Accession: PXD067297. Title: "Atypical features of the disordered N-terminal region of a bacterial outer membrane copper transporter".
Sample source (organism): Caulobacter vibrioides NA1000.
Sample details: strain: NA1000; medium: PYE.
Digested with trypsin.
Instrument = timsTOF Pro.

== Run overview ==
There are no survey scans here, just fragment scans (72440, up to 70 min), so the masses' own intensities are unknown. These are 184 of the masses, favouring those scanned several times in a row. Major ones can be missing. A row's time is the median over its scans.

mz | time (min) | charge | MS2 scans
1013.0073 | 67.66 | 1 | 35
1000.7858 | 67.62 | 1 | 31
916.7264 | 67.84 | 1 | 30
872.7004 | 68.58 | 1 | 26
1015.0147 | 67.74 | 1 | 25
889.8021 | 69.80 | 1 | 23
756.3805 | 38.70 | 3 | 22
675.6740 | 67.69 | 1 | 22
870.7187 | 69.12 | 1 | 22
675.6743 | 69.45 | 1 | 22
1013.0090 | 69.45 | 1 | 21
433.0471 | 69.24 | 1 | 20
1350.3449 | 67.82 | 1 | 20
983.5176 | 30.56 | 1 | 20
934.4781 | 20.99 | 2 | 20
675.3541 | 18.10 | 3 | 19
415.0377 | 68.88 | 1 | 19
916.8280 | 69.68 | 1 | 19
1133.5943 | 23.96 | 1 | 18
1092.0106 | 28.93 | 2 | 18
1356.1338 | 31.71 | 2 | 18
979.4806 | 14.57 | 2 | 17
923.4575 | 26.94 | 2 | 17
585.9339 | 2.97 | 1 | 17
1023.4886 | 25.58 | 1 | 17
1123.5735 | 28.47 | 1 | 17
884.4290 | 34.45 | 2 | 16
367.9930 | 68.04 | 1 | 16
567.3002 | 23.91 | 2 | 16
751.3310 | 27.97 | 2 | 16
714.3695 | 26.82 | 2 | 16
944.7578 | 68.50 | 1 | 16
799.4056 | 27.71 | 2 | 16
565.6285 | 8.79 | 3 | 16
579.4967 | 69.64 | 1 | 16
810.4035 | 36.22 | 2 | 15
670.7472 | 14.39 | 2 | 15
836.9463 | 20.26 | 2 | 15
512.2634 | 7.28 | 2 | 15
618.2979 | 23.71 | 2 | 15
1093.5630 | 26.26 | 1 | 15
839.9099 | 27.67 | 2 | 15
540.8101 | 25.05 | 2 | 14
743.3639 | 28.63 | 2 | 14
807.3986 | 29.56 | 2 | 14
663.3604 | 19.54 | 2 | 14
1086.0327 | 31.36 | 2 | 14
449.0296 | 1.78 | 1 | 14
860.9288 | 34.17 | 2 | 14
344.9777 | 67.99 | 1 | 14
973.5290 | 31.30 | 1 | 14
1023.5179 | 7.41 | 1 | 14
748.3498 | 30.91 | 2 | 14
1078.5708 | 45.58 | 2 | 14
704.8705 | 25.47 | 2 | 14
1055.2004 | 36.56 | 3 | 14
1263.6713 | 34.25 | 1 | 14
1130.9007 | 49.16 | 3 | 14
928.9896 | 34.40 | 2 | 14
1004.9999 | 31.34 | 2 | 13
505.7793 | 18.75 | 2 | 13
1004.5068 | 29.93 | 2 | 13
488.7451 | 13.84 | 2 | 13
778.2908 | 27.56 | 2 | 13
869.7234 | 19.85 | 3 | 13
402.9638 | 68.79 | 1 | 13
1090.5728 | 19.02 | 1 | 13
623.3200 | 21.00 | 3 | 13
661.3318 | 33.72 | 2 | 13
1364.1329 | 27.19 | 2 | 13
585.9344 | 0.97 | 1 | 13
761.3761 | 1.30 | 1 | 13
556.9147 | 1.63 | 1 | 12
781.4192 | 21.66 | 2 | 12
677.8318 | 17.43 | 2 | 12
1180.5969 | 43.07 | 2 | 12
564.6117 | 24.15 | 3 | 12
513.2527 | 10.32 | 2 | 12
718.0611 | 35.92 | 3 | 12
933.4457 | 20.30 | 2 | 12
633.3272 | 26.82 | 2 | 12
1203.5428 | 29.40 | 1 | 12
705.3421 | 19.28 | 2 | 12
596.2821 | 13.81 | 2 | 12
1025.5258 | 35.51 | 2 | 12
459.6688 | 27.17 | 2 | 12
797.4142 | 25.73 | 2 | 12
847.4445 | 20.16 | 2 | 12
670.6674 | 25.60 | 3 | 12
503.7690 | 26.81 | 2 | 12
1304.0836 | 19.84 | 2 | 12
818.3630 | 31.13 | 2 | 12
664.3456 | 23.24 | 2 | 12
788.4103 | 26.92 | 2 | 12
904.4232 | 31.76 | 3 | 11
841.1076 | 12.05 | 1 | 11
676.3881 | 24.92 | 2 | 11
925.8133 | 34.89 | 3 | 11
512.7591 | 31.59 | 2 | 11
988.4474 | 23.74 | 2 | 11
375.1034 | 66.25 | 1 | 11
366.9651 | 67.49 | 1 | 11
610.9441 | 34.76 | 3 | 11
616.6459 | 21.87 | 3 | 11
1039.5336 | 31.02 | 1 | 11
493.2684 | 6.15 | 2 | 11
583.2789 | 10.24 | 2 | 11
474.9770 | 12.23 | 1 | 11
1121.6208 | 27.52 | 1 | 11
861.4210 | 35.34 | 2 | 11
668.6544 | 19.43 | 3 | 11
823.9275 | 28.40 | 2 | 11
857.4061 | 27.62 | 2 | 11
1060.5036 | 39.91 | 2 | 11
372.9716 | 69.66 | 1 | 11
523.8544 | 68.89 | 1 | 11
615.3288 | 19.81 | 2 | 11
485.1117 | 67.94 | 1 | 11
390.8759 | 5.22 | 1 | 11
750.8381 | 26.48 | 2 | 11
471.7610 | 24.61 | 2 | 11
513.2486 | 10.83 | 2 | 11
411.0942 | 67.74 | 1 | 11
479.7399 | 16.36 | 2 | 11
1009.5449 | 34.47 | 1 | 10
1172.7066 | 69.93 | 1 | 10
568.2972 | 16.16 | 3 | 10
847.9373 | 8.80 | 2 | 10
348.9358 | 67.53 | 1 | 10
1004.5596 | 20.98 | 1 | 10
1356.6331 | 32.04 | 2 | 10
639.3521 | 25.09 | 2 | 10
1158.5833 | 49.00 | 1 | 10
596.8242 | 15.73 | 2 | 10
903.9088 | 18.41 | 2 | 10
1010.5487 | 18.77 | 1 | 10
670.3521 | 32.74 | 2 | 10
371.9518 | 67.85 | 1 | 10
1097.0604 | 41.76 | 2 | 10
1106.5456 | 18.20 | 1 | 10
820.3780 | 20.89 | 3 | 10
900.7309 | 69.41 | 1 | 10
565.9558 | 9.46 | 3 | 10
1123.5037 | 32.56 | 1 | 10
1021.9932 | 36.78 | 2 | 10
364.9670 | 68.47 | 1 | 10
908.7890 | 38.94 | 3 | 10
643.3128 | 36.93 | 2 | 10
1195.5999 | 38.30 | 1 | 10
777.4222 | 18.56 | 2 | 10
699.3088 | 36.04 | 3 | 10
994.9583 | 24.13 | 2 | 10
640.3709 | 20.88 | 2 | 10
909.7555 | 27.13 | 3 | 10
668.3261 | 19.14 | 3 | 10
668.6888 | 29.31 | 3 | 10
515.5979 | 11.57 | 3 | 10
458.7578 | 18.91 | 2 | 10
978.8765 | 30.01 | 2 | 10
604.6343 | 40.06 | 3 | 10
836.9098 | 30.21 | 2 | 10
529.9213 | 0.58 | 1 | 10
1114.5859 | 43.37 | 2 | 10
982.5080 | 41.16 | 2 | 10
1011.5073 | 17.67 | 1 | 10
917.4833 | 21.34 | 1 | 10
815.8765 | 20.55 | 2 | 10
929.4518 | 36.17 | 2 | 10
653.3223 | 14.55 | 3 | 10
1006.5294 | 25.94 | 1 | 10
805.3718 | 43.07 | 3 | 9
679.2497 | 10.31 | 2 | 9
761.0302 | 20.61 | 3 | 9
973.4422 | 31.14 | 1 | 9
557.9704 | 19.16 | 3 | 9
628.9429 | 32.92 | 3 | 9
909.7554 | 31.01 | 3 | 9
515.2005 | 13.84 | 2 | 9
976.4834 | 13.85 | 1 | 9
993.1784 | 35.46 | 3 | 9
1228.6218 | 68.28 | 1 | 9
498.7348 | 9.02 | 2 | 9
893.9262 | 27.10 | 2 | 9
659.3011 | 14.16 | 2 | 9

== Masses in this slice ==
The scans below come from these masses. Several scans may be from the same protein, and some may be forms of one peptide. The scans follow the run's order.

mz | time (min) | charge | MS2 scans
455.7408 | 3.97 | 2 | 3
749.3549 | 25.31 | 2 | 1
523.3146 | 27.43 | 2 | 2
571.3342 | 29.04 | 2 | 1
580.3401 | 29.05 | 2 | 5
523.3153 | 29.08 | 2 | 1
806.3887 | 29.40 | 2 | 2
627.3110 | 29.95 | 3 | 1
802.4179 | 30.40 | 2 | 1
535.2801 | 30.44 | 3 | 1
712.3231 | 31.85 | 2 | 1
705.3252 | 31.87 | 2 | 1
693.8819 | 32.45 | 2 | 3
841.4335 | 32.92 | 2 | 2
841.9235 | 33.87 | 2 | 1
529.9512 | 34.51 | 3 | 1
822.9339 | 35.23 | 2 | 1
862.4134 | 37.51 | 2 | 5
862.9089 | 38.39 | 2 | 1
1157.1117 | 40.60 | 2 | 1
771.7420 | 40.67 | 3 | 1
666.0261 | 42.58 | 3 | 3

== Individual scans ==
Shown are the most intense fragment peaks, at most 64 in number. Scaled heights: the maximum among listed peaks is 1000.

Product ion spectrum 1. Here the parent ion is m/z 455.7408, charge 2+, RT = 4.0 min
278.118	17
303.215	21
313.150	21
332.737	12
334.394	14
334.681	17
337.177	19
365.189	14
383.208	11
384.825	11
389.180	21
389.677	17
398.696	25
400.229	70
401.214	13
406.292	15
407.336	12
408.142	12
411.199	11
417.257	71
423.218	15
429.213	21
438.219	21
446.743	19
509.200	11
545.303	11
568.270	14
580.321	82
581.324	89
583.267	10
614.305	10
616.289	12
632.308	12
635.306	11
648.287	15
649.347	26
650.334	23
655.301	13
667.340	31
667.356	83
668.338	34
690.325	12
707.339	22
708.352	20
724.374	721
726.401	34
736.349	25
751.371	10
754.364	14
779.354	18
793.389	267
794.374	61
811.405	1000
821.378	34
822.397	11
Interpreted peaks:
811.405 → y7
724.374 → y6
793.389 → y7-H2O
667.356 → y5
580.321 → y4
417.257 → y3
400.229 → y3-NH3
794.374 → y7-NH3
649.347 → y5-H2O
650.334 → y5-NH3
313.150 → b4-H2O
303.215 → y2
Call: VSGSYNKR, 99%

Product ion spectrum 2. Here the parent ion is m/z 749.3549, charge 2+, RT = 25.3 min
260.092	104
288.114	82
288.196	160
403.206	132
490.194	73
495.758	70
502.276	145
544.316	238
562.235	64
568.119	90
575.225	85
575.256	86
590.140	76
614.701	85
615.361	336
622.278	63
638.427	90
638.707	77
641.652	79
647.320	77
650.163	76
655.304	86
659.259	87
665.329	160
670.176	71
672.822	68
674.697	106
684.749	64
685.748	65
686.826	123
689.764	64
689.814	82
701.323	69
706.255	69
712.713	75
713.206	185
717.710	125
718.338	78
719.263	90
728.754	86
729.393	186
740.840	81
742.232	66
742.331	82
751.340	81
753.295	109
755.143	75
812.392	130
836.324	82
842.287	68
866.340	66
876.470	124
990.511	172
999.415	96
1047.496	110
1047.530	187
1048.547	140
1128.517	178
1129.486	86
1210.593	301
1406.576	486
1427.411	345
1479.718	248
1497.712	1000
Interpreted peaks:
1497.712 → parent
615.361 → y5
1210.593 → y10
544.316 → y4
1047.530 → y9
729.393 → y6
990.511 → y8
876.470 → y7
288.114 → b3
740.840 → parent-NH3++
647.320 → y11-H2O++
490.194 → b5-H2O
495.758 → y8++
866.340 → b8-NH3
Call: EGTYGNFNAQQLR, 99%

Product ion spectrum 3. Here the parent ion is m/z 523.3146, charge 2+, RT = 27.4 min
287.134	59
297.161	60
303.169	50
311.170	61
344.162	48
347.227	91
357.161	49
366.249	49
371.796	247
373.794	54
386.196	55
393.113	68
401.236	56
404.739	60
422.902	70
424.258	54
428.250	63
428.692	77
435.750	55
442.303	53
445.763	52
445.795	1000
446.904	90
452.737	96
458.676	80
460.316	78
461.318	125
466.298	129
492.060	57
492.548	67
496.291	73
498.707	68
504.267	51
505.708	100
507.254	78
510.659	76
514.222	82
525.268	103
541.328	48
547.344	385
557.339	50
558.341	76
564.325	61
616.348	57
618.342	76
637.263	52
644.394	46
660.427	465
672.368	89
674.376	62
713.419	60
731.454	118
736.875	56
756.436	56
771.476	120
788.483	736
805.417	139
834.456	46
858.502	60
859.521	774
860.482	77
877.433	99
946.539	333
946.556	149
Interpreted peaks:
859.521 → y9
788.483 → y8
660.427 → y6
547.344 → y5
946.556 → y10
731.454 → y7
347.227 → y3
460.316 → y4
287.134 → internal SAGA
401.236 → internal SIVT
386.196 → b5
442.303 → y4-H2O
Call: VSAGAISIVTK, 99%

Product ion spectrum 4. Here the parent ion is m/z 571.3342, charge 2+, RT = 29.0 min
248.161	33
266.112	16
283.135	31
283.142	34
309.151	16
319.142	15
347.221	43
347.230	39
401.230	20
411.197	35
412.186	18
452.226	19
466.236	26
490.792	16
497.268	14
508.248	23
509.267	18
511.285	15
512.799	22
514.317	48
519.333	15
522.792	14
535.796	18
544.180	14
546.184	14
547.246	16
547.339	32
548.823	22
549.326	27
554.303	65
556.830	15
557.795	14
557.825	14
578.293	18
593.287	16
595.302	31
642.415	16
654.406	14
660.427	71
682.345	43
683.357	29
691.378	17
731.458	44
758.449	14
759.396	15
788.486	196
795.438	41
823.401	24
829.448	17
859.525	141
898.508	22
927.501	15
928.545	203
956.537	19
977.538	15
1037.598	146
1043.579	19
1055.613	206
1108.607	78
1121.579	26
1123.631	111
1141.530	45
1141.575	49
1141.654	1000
Relative to scan 3, this peptide measures about 96.04 Da heavier. Shared peaks include scan 3's y3, y5, y6, y7, y8 and y9.
Interpreted peaks:
1141.654 → parent
928.545 → y10
788.486 → y8
859.525 → y9
660.427 → y6
514.317 → y11++
731.458 → y7
682.345 → b8
795.438 → b9
347.230 → y3
411.197 → b5
283.142 → b3
248.161 → y2
547.339 → y5
578.293 → b7-NH3
266.112 → b3-NH3
642.415 → y6-H2O
977.538 → b11-H2O
Call: NVS[Dehydrated]AGAISIVTK, 90%

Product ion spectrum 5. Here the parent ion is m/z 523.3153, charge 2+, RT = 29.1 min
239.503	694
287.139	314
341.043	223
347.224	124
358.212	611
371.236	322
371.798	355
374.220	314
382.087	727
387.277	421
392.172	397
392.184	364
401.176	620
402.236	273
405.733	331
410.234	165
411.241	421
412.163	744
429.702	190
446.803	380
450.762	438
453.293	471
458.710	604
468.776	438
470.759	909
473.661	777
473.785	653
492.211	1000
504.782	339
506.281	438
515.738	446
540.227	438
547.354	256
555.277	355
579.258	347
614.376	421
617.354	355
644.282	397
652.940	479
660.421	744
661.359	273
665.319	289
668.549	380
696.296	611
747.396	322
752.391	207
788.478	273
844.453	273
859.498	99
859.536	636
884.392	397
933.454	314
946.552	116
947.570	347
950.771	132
Same precursor as scan 3, but 2 min later. Recurring here: scan 3's y3, y5, y6, y8, y9 and y10.
Interpreted peaks:
660.421 → y6
473.785 → y10++
859.536 → y9
788.478 → y8
547.354 → y5
347.224 → y3
946.552 → y10
Call: VSAGAISIVTK, 80%

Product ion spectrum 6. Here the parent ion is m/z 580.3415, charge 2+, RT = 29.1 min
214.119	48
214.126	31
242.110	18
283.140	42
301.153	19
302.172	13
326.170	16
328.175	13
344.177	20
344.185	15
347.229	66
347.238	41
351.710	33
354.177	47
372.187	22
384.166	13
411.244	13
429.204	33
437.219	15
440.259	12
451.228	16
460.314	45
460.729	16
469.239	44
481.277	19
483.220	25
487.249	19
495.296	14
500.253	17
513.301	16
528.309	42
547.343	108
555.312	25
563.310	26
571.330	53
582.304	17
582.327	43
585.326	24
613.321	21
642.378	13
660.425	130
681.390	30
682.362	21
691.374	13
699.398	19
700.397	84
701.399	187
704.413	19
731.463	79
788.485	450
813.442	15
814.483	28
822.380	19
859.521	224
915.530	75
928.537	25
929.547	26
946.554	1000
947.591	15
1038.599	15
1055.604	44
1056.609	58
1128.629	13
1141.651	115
Relative to scan 4, this peptide measures about 18.01 Da heavier. Shared peaks include that scan's y3, y5, y6, y7, y8 and y9. Moved by the same mass: that scan's b3 to 301.153, b5 to 429.204, b9 to 813.442, y10 to 946.554.
Interpreted peaks:
946.554 → y10
788.485 → y8
859.521 → y9
660.425 → y6
547.343 → y5
731.463 → y7
347.229 → y3
571.330 → parent-H2O++
214.119 → b2
354.177 → b4-H2O
460.314 → y4
283.140 → b3-H2O
429.204 → b5
929.547 → y10-H2O M+1
483.220 → b6-NH3
928.537 → y10-H2O
372.187 → b4
682.362 → b8-H2O
613.321 → b7
301.153 → b3
500.253 → b6
813.442 → b9
Call: NVSAGAISIVTK, 90%

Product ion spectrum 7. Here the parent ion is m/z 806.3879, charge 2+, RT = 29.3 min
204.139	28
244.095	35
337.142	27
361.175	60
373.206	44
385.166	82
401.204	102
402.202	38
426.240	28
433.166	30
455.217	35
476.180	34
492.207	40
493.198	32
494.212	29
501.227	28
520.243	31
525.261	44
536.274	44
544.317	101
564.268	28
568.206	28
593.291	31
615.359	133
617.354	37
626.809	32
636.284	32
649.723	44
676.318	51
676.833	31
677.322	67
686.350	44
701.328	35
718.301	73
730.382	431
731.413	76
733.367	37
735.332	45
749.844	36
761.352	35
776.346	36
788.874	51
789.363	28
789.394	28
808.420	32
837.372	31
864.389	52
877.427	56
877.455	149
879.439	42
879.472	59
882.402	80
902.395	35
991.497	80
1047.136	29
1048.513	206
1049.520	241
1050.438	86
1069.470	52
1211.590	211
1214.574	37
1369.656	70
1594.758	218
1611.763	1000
Interpreted peaks:
730.382 → y6
1049.520 → y9 M+1
1211.590 → y10
1048.513 → y9
877.455 → y7
615.359 → y5
401.204 → b4
544.317 → y4
882.402 → b8
991.497 → y8
718.301 → b7-NH3
1369.656 → y12
864.389 → b8-H2O
676.318 → y12-H2O++
735.332 → b7
373.206 → a4
536.274 → a5
749.844 → y13++
564.268 → b5
Call: IEGTYGNFN[Deamidated]AQQLR, 99%

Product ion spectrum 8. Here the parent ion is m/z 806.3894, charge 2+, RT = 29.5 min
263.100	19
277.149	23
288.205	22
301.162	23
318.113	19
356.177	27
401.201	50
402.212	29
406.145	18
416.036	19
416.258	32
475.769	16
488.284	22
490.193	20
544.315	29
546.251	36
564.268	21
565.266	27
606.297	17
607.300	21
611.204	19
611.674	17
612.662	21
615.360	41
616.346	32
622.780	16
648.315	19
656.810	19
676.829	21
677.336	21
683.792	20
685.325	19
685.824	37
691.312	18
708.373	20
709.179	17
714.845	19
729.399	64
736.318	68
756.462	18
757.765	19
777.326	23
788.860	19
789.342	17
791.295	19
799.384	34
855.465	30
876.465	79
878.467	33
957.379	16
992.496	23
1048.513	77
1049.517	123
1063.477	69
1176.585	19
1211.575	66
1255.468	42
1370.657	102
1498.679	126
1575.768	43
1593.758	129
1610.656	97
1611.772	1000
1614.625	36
Same precursor as scan 7 and at about the same time. A modification may sit on another residue here, which would move the fragments between the two sites. Recurring here: that scan's b4, b5, y4, y5, y9 and y10.
Interpreted peaks:
1611.772 → parent
1498.679 → y13
876.465 → y7
1048.513 → y9
736.318 → b7
1211.575 → y10
729.399 → y6
401.201 → b4
615.360 → y5
546.251 → b5-H2O
416.258 → y3
544.315 → y4
288.205 → y2
564.268 → b5
648.315 → y11-NH3++
656.810 → y11++
685.325 → y12++
606.297 → y10++
Call: IEGTYGN[Deamidated]FNAQQLR, 98%

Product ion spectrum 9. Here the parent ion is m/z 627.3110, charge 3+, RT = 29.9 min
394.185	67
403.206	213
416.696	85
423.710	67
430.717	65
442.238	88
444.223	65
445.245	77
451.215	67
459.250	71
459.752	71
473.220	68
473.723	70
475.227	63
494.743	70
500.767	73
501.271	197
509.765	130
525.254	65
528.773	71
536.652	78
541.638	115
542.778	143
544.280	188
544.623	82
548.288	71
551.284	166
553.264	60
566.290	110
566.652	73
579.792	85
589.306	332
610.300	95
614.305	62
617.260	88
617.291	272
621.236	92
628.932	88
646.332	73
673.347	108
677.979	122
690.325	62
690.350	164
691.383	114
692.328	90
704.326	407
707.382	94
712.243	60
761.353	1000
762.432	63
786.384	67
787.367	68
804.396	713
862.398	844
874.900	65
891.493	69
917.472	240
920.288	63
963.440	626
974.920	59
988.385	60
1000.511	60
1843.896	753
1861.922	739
Interpreted peaks:
761.353 → y7
862.398 → y8
804.396 → b7
963.440 → y9
704.326 → y6
589.306 → b5
617.291 → y5
917.472 → b8
403.206 → y3
551.284 → b10-H2O++
690.350 → b6
509.765 → b9++
442.238 → b4
579.792 → b11-H2O++
500.767 → b9-H2O++
459.250 → b8++
459.752 → b8++ M+1
473.723 → y9-H2O++ M+1
473.220 → y9-H2O++
787.367 → b7-NH3
394.185 → b7-NH3++
786.384 → b7-H2O
1000.511 → b9-H2O
Call: RDGLFTNLTTGSDVNNR, 99%

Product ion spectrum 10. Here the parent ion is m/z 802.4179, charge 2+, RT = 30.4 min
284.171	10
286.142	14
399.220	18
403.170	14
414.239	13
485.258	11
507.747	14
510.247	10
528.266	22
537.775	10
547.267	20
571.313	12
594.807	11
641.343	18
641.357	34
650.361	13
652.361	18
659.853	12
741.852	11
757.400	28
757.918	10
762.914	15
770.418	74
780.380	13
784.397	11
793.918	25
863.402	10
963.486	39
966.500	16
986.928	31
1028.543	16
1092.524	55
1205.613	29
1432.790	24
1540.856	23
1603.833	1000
Interpreted peaks:
1603.833 → parent
770.418 → parent-CH4SO++
1092.524 → y9
963.486 → y8
641.357 → b6
1205.613 → y10
793.918 → parent-NH3++
399.220 → b4
286.142 → b3
650.361 → y5
659.853 → y11++
594.807 → y10-NH3++
Call: GDLLIEPTDKLSM[Oxidation]R, 90%

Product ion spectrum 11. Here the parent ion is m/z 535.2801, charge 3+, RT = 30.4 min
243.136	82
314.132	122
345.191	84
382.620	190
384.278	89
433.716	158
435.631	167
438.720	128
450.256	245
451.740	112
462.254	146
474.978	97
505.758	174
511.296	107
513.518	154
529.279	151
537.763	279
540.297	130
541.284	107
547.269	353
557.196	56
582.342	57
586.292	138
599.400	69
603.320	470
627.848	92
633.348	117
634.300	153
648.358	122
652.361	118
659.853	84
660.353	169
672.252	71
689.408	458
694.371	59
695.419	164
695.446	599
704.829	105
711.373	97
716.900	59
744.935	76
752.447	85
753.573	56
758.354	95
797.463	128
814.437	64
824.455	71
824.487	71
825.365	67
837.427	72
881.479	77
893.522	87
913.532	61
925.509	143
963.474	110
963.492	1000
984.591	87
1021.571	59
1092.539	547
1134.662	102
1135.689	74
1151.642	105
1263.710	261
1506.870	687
Same neutral mass as scan 10, in a different charge state and at about the same time. The peaks in common include scan 10's y8, y9 and y11++.
Interpreted peaks:
963.492 → y8
1092.539 → y9
603.320 → y10++
537.763 → y9-H2O++
433.716 → y7++
529.279 → parent-H2O+++
314.132 → internal PTD
633.348 → y5-NH3
345.191 → y3-CH4SO
659.853 → y11++
Call: GDLLIEPTDKLSM[Oxidation]R, 90%

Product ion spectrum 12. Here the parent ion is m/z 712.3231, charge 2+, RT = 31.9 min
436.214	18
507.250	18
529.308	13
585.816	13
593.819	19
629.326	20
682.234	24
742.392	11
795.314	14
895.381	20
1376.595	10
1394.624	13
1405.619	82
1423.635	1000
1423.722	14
Interpreted peaks:
1423.635 → parent
682.234 → b7
895.381 → y7
629.326 → y5
795.314 → b8
Call: SAAALDDLPEVER, carrying a calcium ion in place of two protons (+37.947 Da) at an undetermined site, 40%

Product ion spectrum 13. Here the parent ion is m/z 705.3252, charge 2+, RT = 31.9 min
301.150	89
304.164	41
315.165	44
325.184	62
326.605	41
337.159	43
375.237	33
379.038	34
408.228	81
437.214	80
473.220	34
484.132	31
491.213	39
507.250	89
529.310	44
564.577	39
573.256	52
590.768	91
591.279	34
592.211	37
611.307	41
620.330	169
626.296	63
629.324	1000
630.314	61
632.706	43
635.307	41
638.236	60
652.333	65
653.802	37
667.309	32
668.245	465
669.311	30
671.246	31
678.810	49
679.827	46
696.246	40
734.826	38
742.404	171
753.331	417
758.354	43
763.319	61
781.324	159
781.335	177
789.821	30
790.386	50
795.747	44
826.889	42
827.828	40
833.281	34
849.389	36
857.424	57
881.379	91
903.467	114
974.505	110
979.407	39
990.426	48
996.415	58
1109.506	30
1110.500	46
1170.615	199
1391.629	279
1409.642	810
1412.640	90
Interpreted peaks:
629.324 → y5
1409.642 → parent
668.245 → b7
753.331 → a8
781.335 → b8
742.404 → y6
590.768 → y10++
301.150 → b4
626.296 → y11++
763.319 → b8-H2O
996.415 → y8
857.424 → y7
304.164 → y2
611.307 → y5-H2O
979.407 → y8-NH3
1109.506 → y9
Call: SAAALDDLPEVER + an aluminium ion in place of three protons (+23.958 Da) (site open), 90%

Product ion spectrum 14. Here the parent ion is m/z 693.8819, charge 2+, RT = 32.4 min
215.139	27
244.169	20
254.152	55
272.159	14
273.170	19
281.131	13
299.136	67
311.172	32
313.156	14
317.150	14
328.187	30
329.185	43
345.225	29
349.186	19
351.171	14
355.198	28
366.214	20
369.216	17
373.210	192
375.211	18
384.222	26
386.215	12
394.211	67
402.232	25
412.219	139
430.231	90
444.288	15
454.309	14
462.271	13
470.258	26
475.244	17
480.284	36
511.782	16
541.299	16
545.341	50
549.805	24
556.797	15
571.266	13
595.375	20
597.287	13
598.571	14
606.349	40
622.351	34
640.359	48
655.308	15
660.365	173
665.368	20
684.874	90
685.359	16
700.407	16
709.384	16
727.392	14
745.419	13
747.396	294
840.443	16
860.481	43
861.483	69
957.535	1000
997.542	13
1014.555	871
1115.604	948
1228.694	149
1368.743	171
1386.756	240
Interpreted peaks:
957.535 → y9
1115.604 → y11
1014.555 → y10
747.396 → y7
1386.756 → parent
373.210 → b4
660.365 → y6
1228.694 → y12
412.219 → b5-H2O
430.231 → b5
684.874 → parent-H2O++
254.152 → b3-H2O
545.341 → y5
640.359 → b7
860.481 → y8
622.351 → b7-H2O
345.225 → y3
355.198 → b4-H2O
215.139 → internal TI
470.258 → y9-H2O++
402.232 → a5
244.169 → a3
665.368 → y13++
685.359 → parent-NH3++
709.384 → b8-H2O
444.288 → y4
727.392 → b8
272.159 → b3
997.542 → y10-NH3
Call: GTITGPLSDTVAVR, 99%

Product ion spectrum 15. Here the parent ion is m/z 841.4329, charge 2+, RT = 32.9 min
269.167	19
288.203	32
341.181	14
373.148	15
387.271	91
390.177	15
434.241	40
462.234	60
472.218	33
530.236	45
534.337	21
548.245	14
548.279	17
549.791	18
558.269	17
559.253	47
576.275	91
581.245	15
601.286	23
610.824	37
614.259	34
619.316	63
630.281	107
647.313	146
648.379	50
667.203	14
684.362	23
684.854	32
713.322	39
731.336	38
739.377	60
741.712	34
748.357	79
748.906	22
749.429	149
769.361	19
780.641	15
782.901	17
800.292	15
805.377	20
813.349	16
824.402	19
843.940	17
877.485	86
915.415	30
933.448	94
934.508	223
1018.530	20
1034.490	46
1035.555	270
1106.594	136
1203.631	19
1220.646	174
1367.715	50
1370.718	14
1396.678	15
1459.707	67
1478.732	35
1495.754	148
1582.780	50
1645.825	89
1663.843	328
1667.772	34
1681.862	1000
Interpreted peaks:
1681.862 → parent
1035.555 → y9
934.508 → y8
1220.646 → y11
749.429 → y6
1495.754 → y13
647.313 → b6
1106.594 → y10
630.281 → b6-NH3
933.448 → b9
576.275 → b5
387.271 → y3
877.485 → y7
748.357 → b7
619.316 → a6
739.377 → y13-H2O++
462.234 → b4
1367.715 → y12
648.379 → y5
1582.780 → y14
559.253 → b5-NH3
1034.490 → b10
434.241 → a4
731.336 → b7-NH3
610.824 → y11++
1478.732 → y13-NH3
288.203 → y2
915.415 → b9-H2O
684.362 → y12++
534.337 → y4
805.377 → b8
1018.530 → y9-NH3
1203.631 → y11-NH3
548.279 → a5
782.901 → y14-H2O++
558.269 → b5-H2O
390.177 → internal QFN
Call: VSQFNATGQTNFVIR, 99%

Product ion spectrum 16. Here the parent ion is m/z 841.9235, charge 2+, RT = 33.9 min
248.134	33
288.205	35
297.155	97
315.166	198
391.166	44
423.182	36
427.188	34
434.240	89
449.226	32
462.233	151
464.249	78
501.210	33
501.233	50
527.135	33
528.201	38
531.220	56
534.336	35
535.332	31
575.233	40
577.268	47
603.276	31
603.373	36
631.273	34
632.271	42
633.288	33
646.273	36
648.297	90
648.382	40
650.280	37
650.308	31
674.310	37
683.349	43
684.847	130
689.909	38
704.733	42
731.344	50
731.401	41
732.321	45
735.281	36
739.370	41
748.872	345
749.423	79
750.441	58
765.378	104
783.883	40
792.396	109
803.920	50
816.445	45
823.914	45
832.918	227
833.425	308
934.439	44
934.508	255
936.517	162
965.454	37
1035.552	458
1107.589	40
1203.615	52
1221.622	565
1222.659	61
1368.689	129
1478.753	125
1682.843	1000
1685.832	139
Relative to scan 15, the neutral mass is about 0.98 Da heavier. The peaks in common include scan 15's b4, y2, y4, y5, y6, y8 and y9. Moved by the same mass: that scan's b5 to 577.268, b6 to 648.297, b9 to 934.439, y11 to 1221.622, y12 to 1368.689.
Interpreted peaks:
1682.843 → parent
1221.622 → y11
1035.552 → y9
748.872 → y13++
833.425 → parent-NH3++
934.508 → y8
832.918 → parent-H2O++
315.166 → b3
462.233 → b4
684.847 → y12++
1368.689 → y12
1478.753 → y13-H2O
792.396 → y14++
297.155 → b3-H2O
648.297 → b6
434.240 → a4
749.423 → y6
1203.615 → y11-H2O
731.344 → b7-H2O
577.268 → b5
732.321 → b7-NH3
934.439 → b9
648.382 → y5
783.883 → y14-NH3++
288.205 → y2
534.336 → y4
631.273 → b6-NH3
Call: VSQFN[Deamidated]ATGQTNFVIR, 85%

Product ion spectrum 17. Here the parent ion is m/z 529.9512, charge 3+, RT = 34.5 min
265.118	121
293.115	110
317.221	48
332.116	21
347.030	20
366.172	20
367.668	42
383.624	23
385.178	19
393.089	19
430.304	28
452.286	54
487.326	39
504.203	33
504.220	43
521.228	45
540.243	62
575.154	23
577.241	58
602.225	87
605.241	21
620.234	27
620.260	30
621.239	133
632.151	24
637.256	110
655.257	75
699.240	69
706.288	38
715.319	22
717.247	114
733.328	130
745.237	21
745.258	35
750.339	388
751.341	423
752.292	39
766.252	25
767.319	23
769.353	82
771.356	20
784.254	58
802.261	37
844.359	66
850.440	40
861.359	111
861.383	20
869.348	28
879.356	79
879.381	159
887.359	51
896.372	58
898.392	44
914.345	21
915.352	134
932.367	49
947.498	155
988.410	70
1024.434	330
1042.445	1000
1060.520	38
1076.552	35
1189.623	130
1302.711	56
Against scan 10, the neutral mass is about 15.99 Da lighter. Moved by the same mass: scan 10's y8 to 947.498, y9 to 1076.552, y10 to 1189.623.
Interpreted peaks:
947.498 → y8
1189.623 → y10
1302.711 → y11
850.440 → y7
1076.552 → y9
Call: GDLLIEPTDKLSMR, 90%

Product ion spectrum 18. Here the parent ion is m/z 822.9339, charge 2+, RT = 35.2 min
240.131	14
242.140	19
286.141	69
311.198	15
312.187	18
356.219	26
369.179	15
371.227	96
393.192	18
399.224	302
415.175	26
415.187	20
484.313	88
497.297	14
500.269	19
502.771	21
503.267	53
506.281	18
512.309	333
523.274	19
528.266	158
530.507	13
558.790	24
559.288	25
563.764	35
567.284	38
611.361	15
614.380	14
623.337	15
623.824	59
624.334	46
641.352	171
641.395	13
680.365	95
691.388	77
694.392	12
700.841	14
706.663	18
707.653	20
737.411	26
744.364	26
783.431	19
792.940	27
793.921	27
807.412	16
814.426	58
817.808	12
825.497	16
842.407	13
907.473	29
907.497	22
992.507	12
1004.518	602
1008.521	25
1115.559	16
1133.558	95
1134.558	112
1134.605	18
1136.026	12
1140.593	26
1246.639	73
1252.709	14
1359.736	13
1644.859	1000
Compared with scan 17, this peptide measures about 57.02 Da heavier. Moved by the same mass: that scan's y7 to 907.473, y8 to 1004.518, y9 to 1133.558, y10 to 1246.639, y11 to 1359.736.
Interpreted peaks:
1644.859 → parent
1004.518 → y8
512.309 → b5
399.224 → b4
641.352 → b6
1134.558 → y9 M+1
371.227 → a4
680.365 → y11++
1133.558 → y9
484.313 → a5
691.388 → y5
1246.639 → y10
286.141 → b3
623.824 → y10++
814.426 → parent-NH3++
567.284 → y9++
907.473 → y7
356.219 → internal LIE
502.771 → y8++
506.281 → y4
393.192 → y3
1115.559 → y9-H2O
623.337 → b6-H2O
1359.736 → y11
Call: GDLLIEPTDK[Carbamidomethyl]LSMR, 75%

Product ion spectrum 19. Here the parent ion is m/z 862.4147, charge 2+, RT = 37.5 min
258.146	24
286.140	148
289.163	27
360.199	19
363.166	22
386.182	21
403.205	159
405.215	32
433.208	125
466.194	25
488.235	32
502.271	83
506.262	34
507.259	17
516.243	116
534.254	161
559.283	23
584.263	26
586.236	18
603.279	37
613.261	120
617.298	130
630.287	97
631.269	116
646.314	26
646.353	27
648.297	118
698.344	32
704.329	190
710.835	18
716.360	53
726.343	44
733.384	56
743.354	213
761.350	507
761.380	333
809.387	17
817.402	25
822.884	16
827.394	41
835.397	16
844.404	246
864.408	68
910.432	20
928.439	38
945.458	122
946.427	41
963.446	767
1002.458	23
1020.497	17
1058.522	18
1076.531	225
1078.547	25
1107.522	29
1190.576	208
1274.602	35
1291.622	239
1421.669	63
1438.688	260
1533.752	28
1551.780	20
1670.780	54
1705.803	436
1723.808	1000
Against scan 9, the neutral mass is about 156.10 Da lighter. The peaks in common include that scan's y3, y5, y6, y7 and y9. Moved by the same mass: scan 9's b4 to 286.140 (b3 here), b5 to 433.208 (b4 here), b6 to 534.254 (b5 here), b7 to 648.297 (b6 here), b8 to 761.380 (b7 here).
Interpreted peaks:
963.446 → y9
761.350 → y7
761.380 → b7
1438.688 → y13
1291.622 → y12
1076.531 → y10
1190.576 → y11
704.329 → y6
534.254 → b5
403.205 → y3
286.140 → b3
617.298 → y5
433.208 → b4
945.458 → b9-H2O
648.297 → b6
516.243 → b5-H2O
631.269 → b6-NH3
630.287 → b6-H2O
502.271 → y4
1421.669 → y13-NH3
733.384 → a7
946.427 → y9-NH3
1274.602 → y12-NH3
506.262 → a5
405.215 → a4
1107.522 → b11
1533.752 → y14-H2O
289.163 → y2
646.314 → y12++
258.146 → a3
363.166 → internal FTN
386.182 → y3-NH3
1551.780 → y14
710.835 → y13-H2O++
1058.522 → y10-H2O
1020.497 → b10
Call: DGLFTNLTTGSDVNNR, 99%

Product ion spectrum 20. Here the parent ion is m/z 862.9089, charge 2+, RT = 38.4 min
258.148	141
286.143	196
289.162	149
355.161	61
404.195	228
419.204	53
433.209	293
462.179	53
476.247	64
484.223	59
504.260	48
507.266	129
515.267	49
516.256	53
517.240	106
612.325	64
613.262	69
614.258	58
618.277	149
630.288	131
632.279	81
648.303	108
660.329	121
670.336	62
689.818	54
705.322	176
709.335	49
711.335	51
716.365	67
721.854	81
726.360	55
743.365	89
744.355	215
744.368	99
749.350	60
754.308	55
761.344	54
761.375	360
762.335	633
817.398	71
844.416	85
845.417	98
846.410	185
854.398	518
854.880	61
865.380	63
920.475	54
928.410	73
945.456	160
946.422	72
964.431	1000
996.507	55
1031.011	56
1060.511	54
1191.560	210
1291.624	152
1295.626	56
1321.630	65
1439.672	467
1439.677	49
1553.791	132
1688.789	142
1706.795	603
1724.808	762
Relative to scan 19, the neutral mass is about 0.99 Da heavier. The peaks in common include that scan's b3, b4, b6, b7 and y2. Shifted by that mass: scan 19's y3 to 404.195, y5 to 618.277, y6 to 705.322, y7 to 762.335, y9 to 964.431.
Interpreted peaks:
964.431 → y9
1724.808 → parent
762.335 → y7
854.398 → parent-NH3++
761.375 → b7
433.209 → b4
404.195 → y3
744.355 → b7-NH3
1191.560 → y11
286.143 → b3
705.322 → y6
945.456 → b9-H2O
289.162 → y2
618.277 → y5
258.148 → a3
630.288 → b6-H2O
648.303 → b6
845.417 → b8-NH3
743.365 → b7-H2O
844.416 → b8-H2O
946.422 → y9-H2O
1321.630 → b13
1060.511 → y10-NH3
711.335 → y13-H2O++
1439.677 → y13
Call: DGLFTNLTTGSDVN[Deamidated]NR, 95%; DGLFTNLTTGSDVNN[Deamidated]R, 5%

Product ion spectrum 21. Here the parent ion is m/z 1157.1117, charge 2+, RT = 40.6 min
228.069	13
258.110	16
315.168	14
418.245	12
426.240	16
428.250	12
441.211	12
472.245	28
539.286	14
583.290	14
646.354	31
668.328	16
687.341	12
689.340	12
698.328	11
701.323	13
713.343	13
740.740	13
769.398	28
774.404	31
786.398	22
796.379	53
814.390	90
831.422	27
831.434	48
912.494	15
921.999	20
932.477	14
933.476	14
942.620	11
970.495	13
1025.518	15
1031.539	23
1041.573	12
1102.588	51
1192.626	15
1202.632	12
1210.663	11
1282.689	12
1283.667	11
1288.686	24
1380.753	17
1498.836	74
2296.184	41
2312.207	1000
Interpreted peaks:
2312.207 → parent
814.390 → b7
1498.836 → y14
796.379 → b7-H2O
1102.588 → y10
831.434 → y7
646.354 → y5
774.404 → y6
472.245 → b4
1288.686 → y12
1031.539 → y9
786.398 → a7
1380.753 → b13
258.110 → b2
912.494 → y17-NH3++
1192.626 → b11-H2O
933.476 → y8 M+1
932.477 → y8
Call: EQTLQDVPISVAVTGQQTIER as its M+1 isotope, 90%

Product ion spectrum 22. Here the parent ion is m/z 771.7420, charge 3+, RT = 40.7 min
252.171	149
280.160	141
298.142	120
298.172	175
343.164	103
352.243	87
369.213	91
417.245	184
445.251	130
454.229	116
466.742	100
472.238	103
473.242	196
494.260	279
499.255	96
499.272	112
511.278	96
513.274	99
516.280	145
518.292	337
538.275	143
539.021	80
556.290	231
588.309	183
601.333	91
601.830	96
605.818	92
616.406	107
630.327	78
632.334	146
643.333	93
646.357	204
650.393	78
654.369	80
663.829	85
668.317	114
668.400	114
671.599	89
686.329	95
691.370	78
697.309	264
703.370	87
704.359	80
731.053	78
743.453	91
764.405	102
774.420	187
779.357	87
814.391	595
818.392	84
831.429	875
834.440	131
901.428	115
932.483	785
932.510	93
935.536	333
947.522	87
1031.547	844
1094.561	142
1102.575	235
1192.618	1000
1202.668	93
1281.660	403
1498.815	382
Interpreted peaks:
1192.618 → b11-H2O
831.429 → y7
1031.547 → y9
932.483 → y8
814.391 → b7
1281.660 → b12
1498.815 → y14
518.292 → y4
697.309 → b6-H2O
1102.575 → y10
646.357 → y5
774.420 → y6
417.245 → y3
516.280 → y9++
454.229 → b4-H2O
472.238 → b4
466.742 → y8++
601.830 → y11++ M+1
601.333 → y11++
Call: EQTLQDVPISVAVTGQQTIER as its M+1 isotope, 90%

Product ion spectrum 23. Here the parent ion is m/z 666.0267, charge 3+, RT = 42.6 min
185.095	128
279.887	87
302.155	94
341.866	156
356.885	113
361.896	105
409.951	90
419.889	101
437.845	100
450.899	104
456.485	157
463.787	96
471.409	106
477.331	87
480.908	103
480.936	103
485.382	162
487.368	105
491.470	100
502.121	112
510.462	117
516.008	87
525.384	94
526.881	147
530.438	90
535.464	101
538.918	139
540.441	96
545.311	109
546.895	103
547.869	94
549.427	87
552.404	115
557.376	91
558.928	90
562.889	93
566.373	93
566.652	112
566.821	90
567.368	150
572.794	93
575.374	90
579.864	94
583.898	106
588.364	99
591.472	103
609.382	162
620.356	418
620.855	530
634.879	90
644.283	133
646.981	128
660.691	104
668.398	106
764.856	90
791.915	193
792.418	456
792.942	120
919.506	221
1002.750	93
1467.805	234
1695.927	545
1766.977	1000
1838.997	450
Interpreted peaks:
1766.977 → y15
1695.927 → y14
620.855 → y10++ M+1
620.356 → y10++
1467.805 → y12
919.506 → y16++
791.915 → y13++
644.283 → b7
668.398 → y11-NH3++
Call: SAAALDDLPEVERIEVLR, 90%

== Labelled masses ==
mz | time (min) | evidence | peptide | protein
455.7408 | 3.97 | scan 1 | VSGSYNKR | TonB-dependent receptor (A0A0H3C705)
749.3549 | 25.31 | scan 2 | EGTYGNFNAQQLR | TonB-dependent receptor (A0A0H3C705)
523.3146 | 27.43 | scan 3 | VSAGAISIVTK | TonB-dependent receptor (A0A0H3C705)
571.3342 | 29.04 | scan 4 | NVS[Dehydrated]AGAISIVTK | TonB-dependent receptor (A0A0H3C705)
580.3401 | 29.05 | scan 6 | NVSAGAISIVTK | TonB-dependent receptor (A0A0H3C705)
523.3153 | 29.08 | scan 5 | VSAGAISIVTK (uncertain) | TonB-dependent receptor (A0A0H3C705), if the peptide is right
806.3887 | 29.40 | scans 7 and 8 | IEGTYGNFN[Deamidated]AQQLR | TonB-dependent receptor (A0A0H3C705)
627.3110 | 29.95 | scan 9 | RDGLFTNLTTGSDVNNR | TonB-dependent receptor (A0A0H3C705)
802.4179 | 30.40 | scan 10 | GDLLIEPTDKLSM[Oxidation]R | TonB-dependent receptor (A0A0H3C705)
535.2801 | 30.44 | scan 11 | GDLLIEPTDKLSM[Oxidation]R | TonB-dependent receptor (A0A0H3C705)
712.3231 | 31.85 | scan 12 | SAAALDDLPEVER + a calcium ion in place of two protons (+37.947 Da) (site open) (only a guess) | TonB-dependent receptor (A0A0H3C705), if the peptide is right
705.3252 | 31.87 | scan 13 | SAAALDDLPEVER and an aluminium ion in place of three protons (+23.958 Da), position not fixed by the fragments | TonB-dependent receptor (A0A0H3C705)
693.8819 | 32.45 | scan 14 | GTITGPLSDTVAVR | TonB-dependent receptor (A0A0H3C705)
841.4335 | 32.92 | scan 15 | VSQFNATGQTNFVIR | TonB-dependent receptor (A0A0H3C705)
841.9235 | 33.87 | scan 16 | VSQFN[Deamidated]ATGQTNFVIR | TonB-dependent receptor (A0A0H3C705)
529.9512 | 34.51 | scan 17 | GDLLIEPTDKLSMR | TonB-dependent receptor (A0A0H3C705)
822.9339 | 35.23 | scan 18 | GDLLIEPTDK[Carbamidomethyl]LSMR (uncertain) | TonB-dependent receptor (A0A0H3C705), if the peptide is right
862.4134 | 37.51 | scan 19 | DGLFTNLTTGSDVNNR | TonB-dependent receptor (A0A0H3C705)
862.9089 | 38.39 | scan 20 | DGLFTNLTTGSDVN[Deamidated]NR (site uncertain) | TonB-dependent receptor (A0A0H3C705)
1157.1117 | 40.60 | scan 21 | EQTLQDVPISVAVTGQQTIER as its M+1 isotope | TonB-dependent receptor (A0A0H3C705)
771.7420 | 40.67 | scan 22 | EQTLQDVPISVAVTGQQTIER as its M+1 isotope | TonB-dependent receptor (A0A0H3C705)
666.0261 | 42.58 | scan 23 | SAAALDDLPEVERIEVLR | TonB-dependent receptor (A0A0H3C705)

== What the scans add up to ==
- Scans 1, 2, 3, 4, 6, 7, 8, 9, 10, 11, 13, 14, 15, 16, 17, 19, 20, 21, 22 and 23: 13 peptides of TonB-dependent receptor (CCNA_01042, A0A0H3C705). These scans cover residues 43-63, 81-95, 122-139, 149-160, 170-221 and 228-241 of its 831 residues. Scans 5, 12 and 18 may belong here too.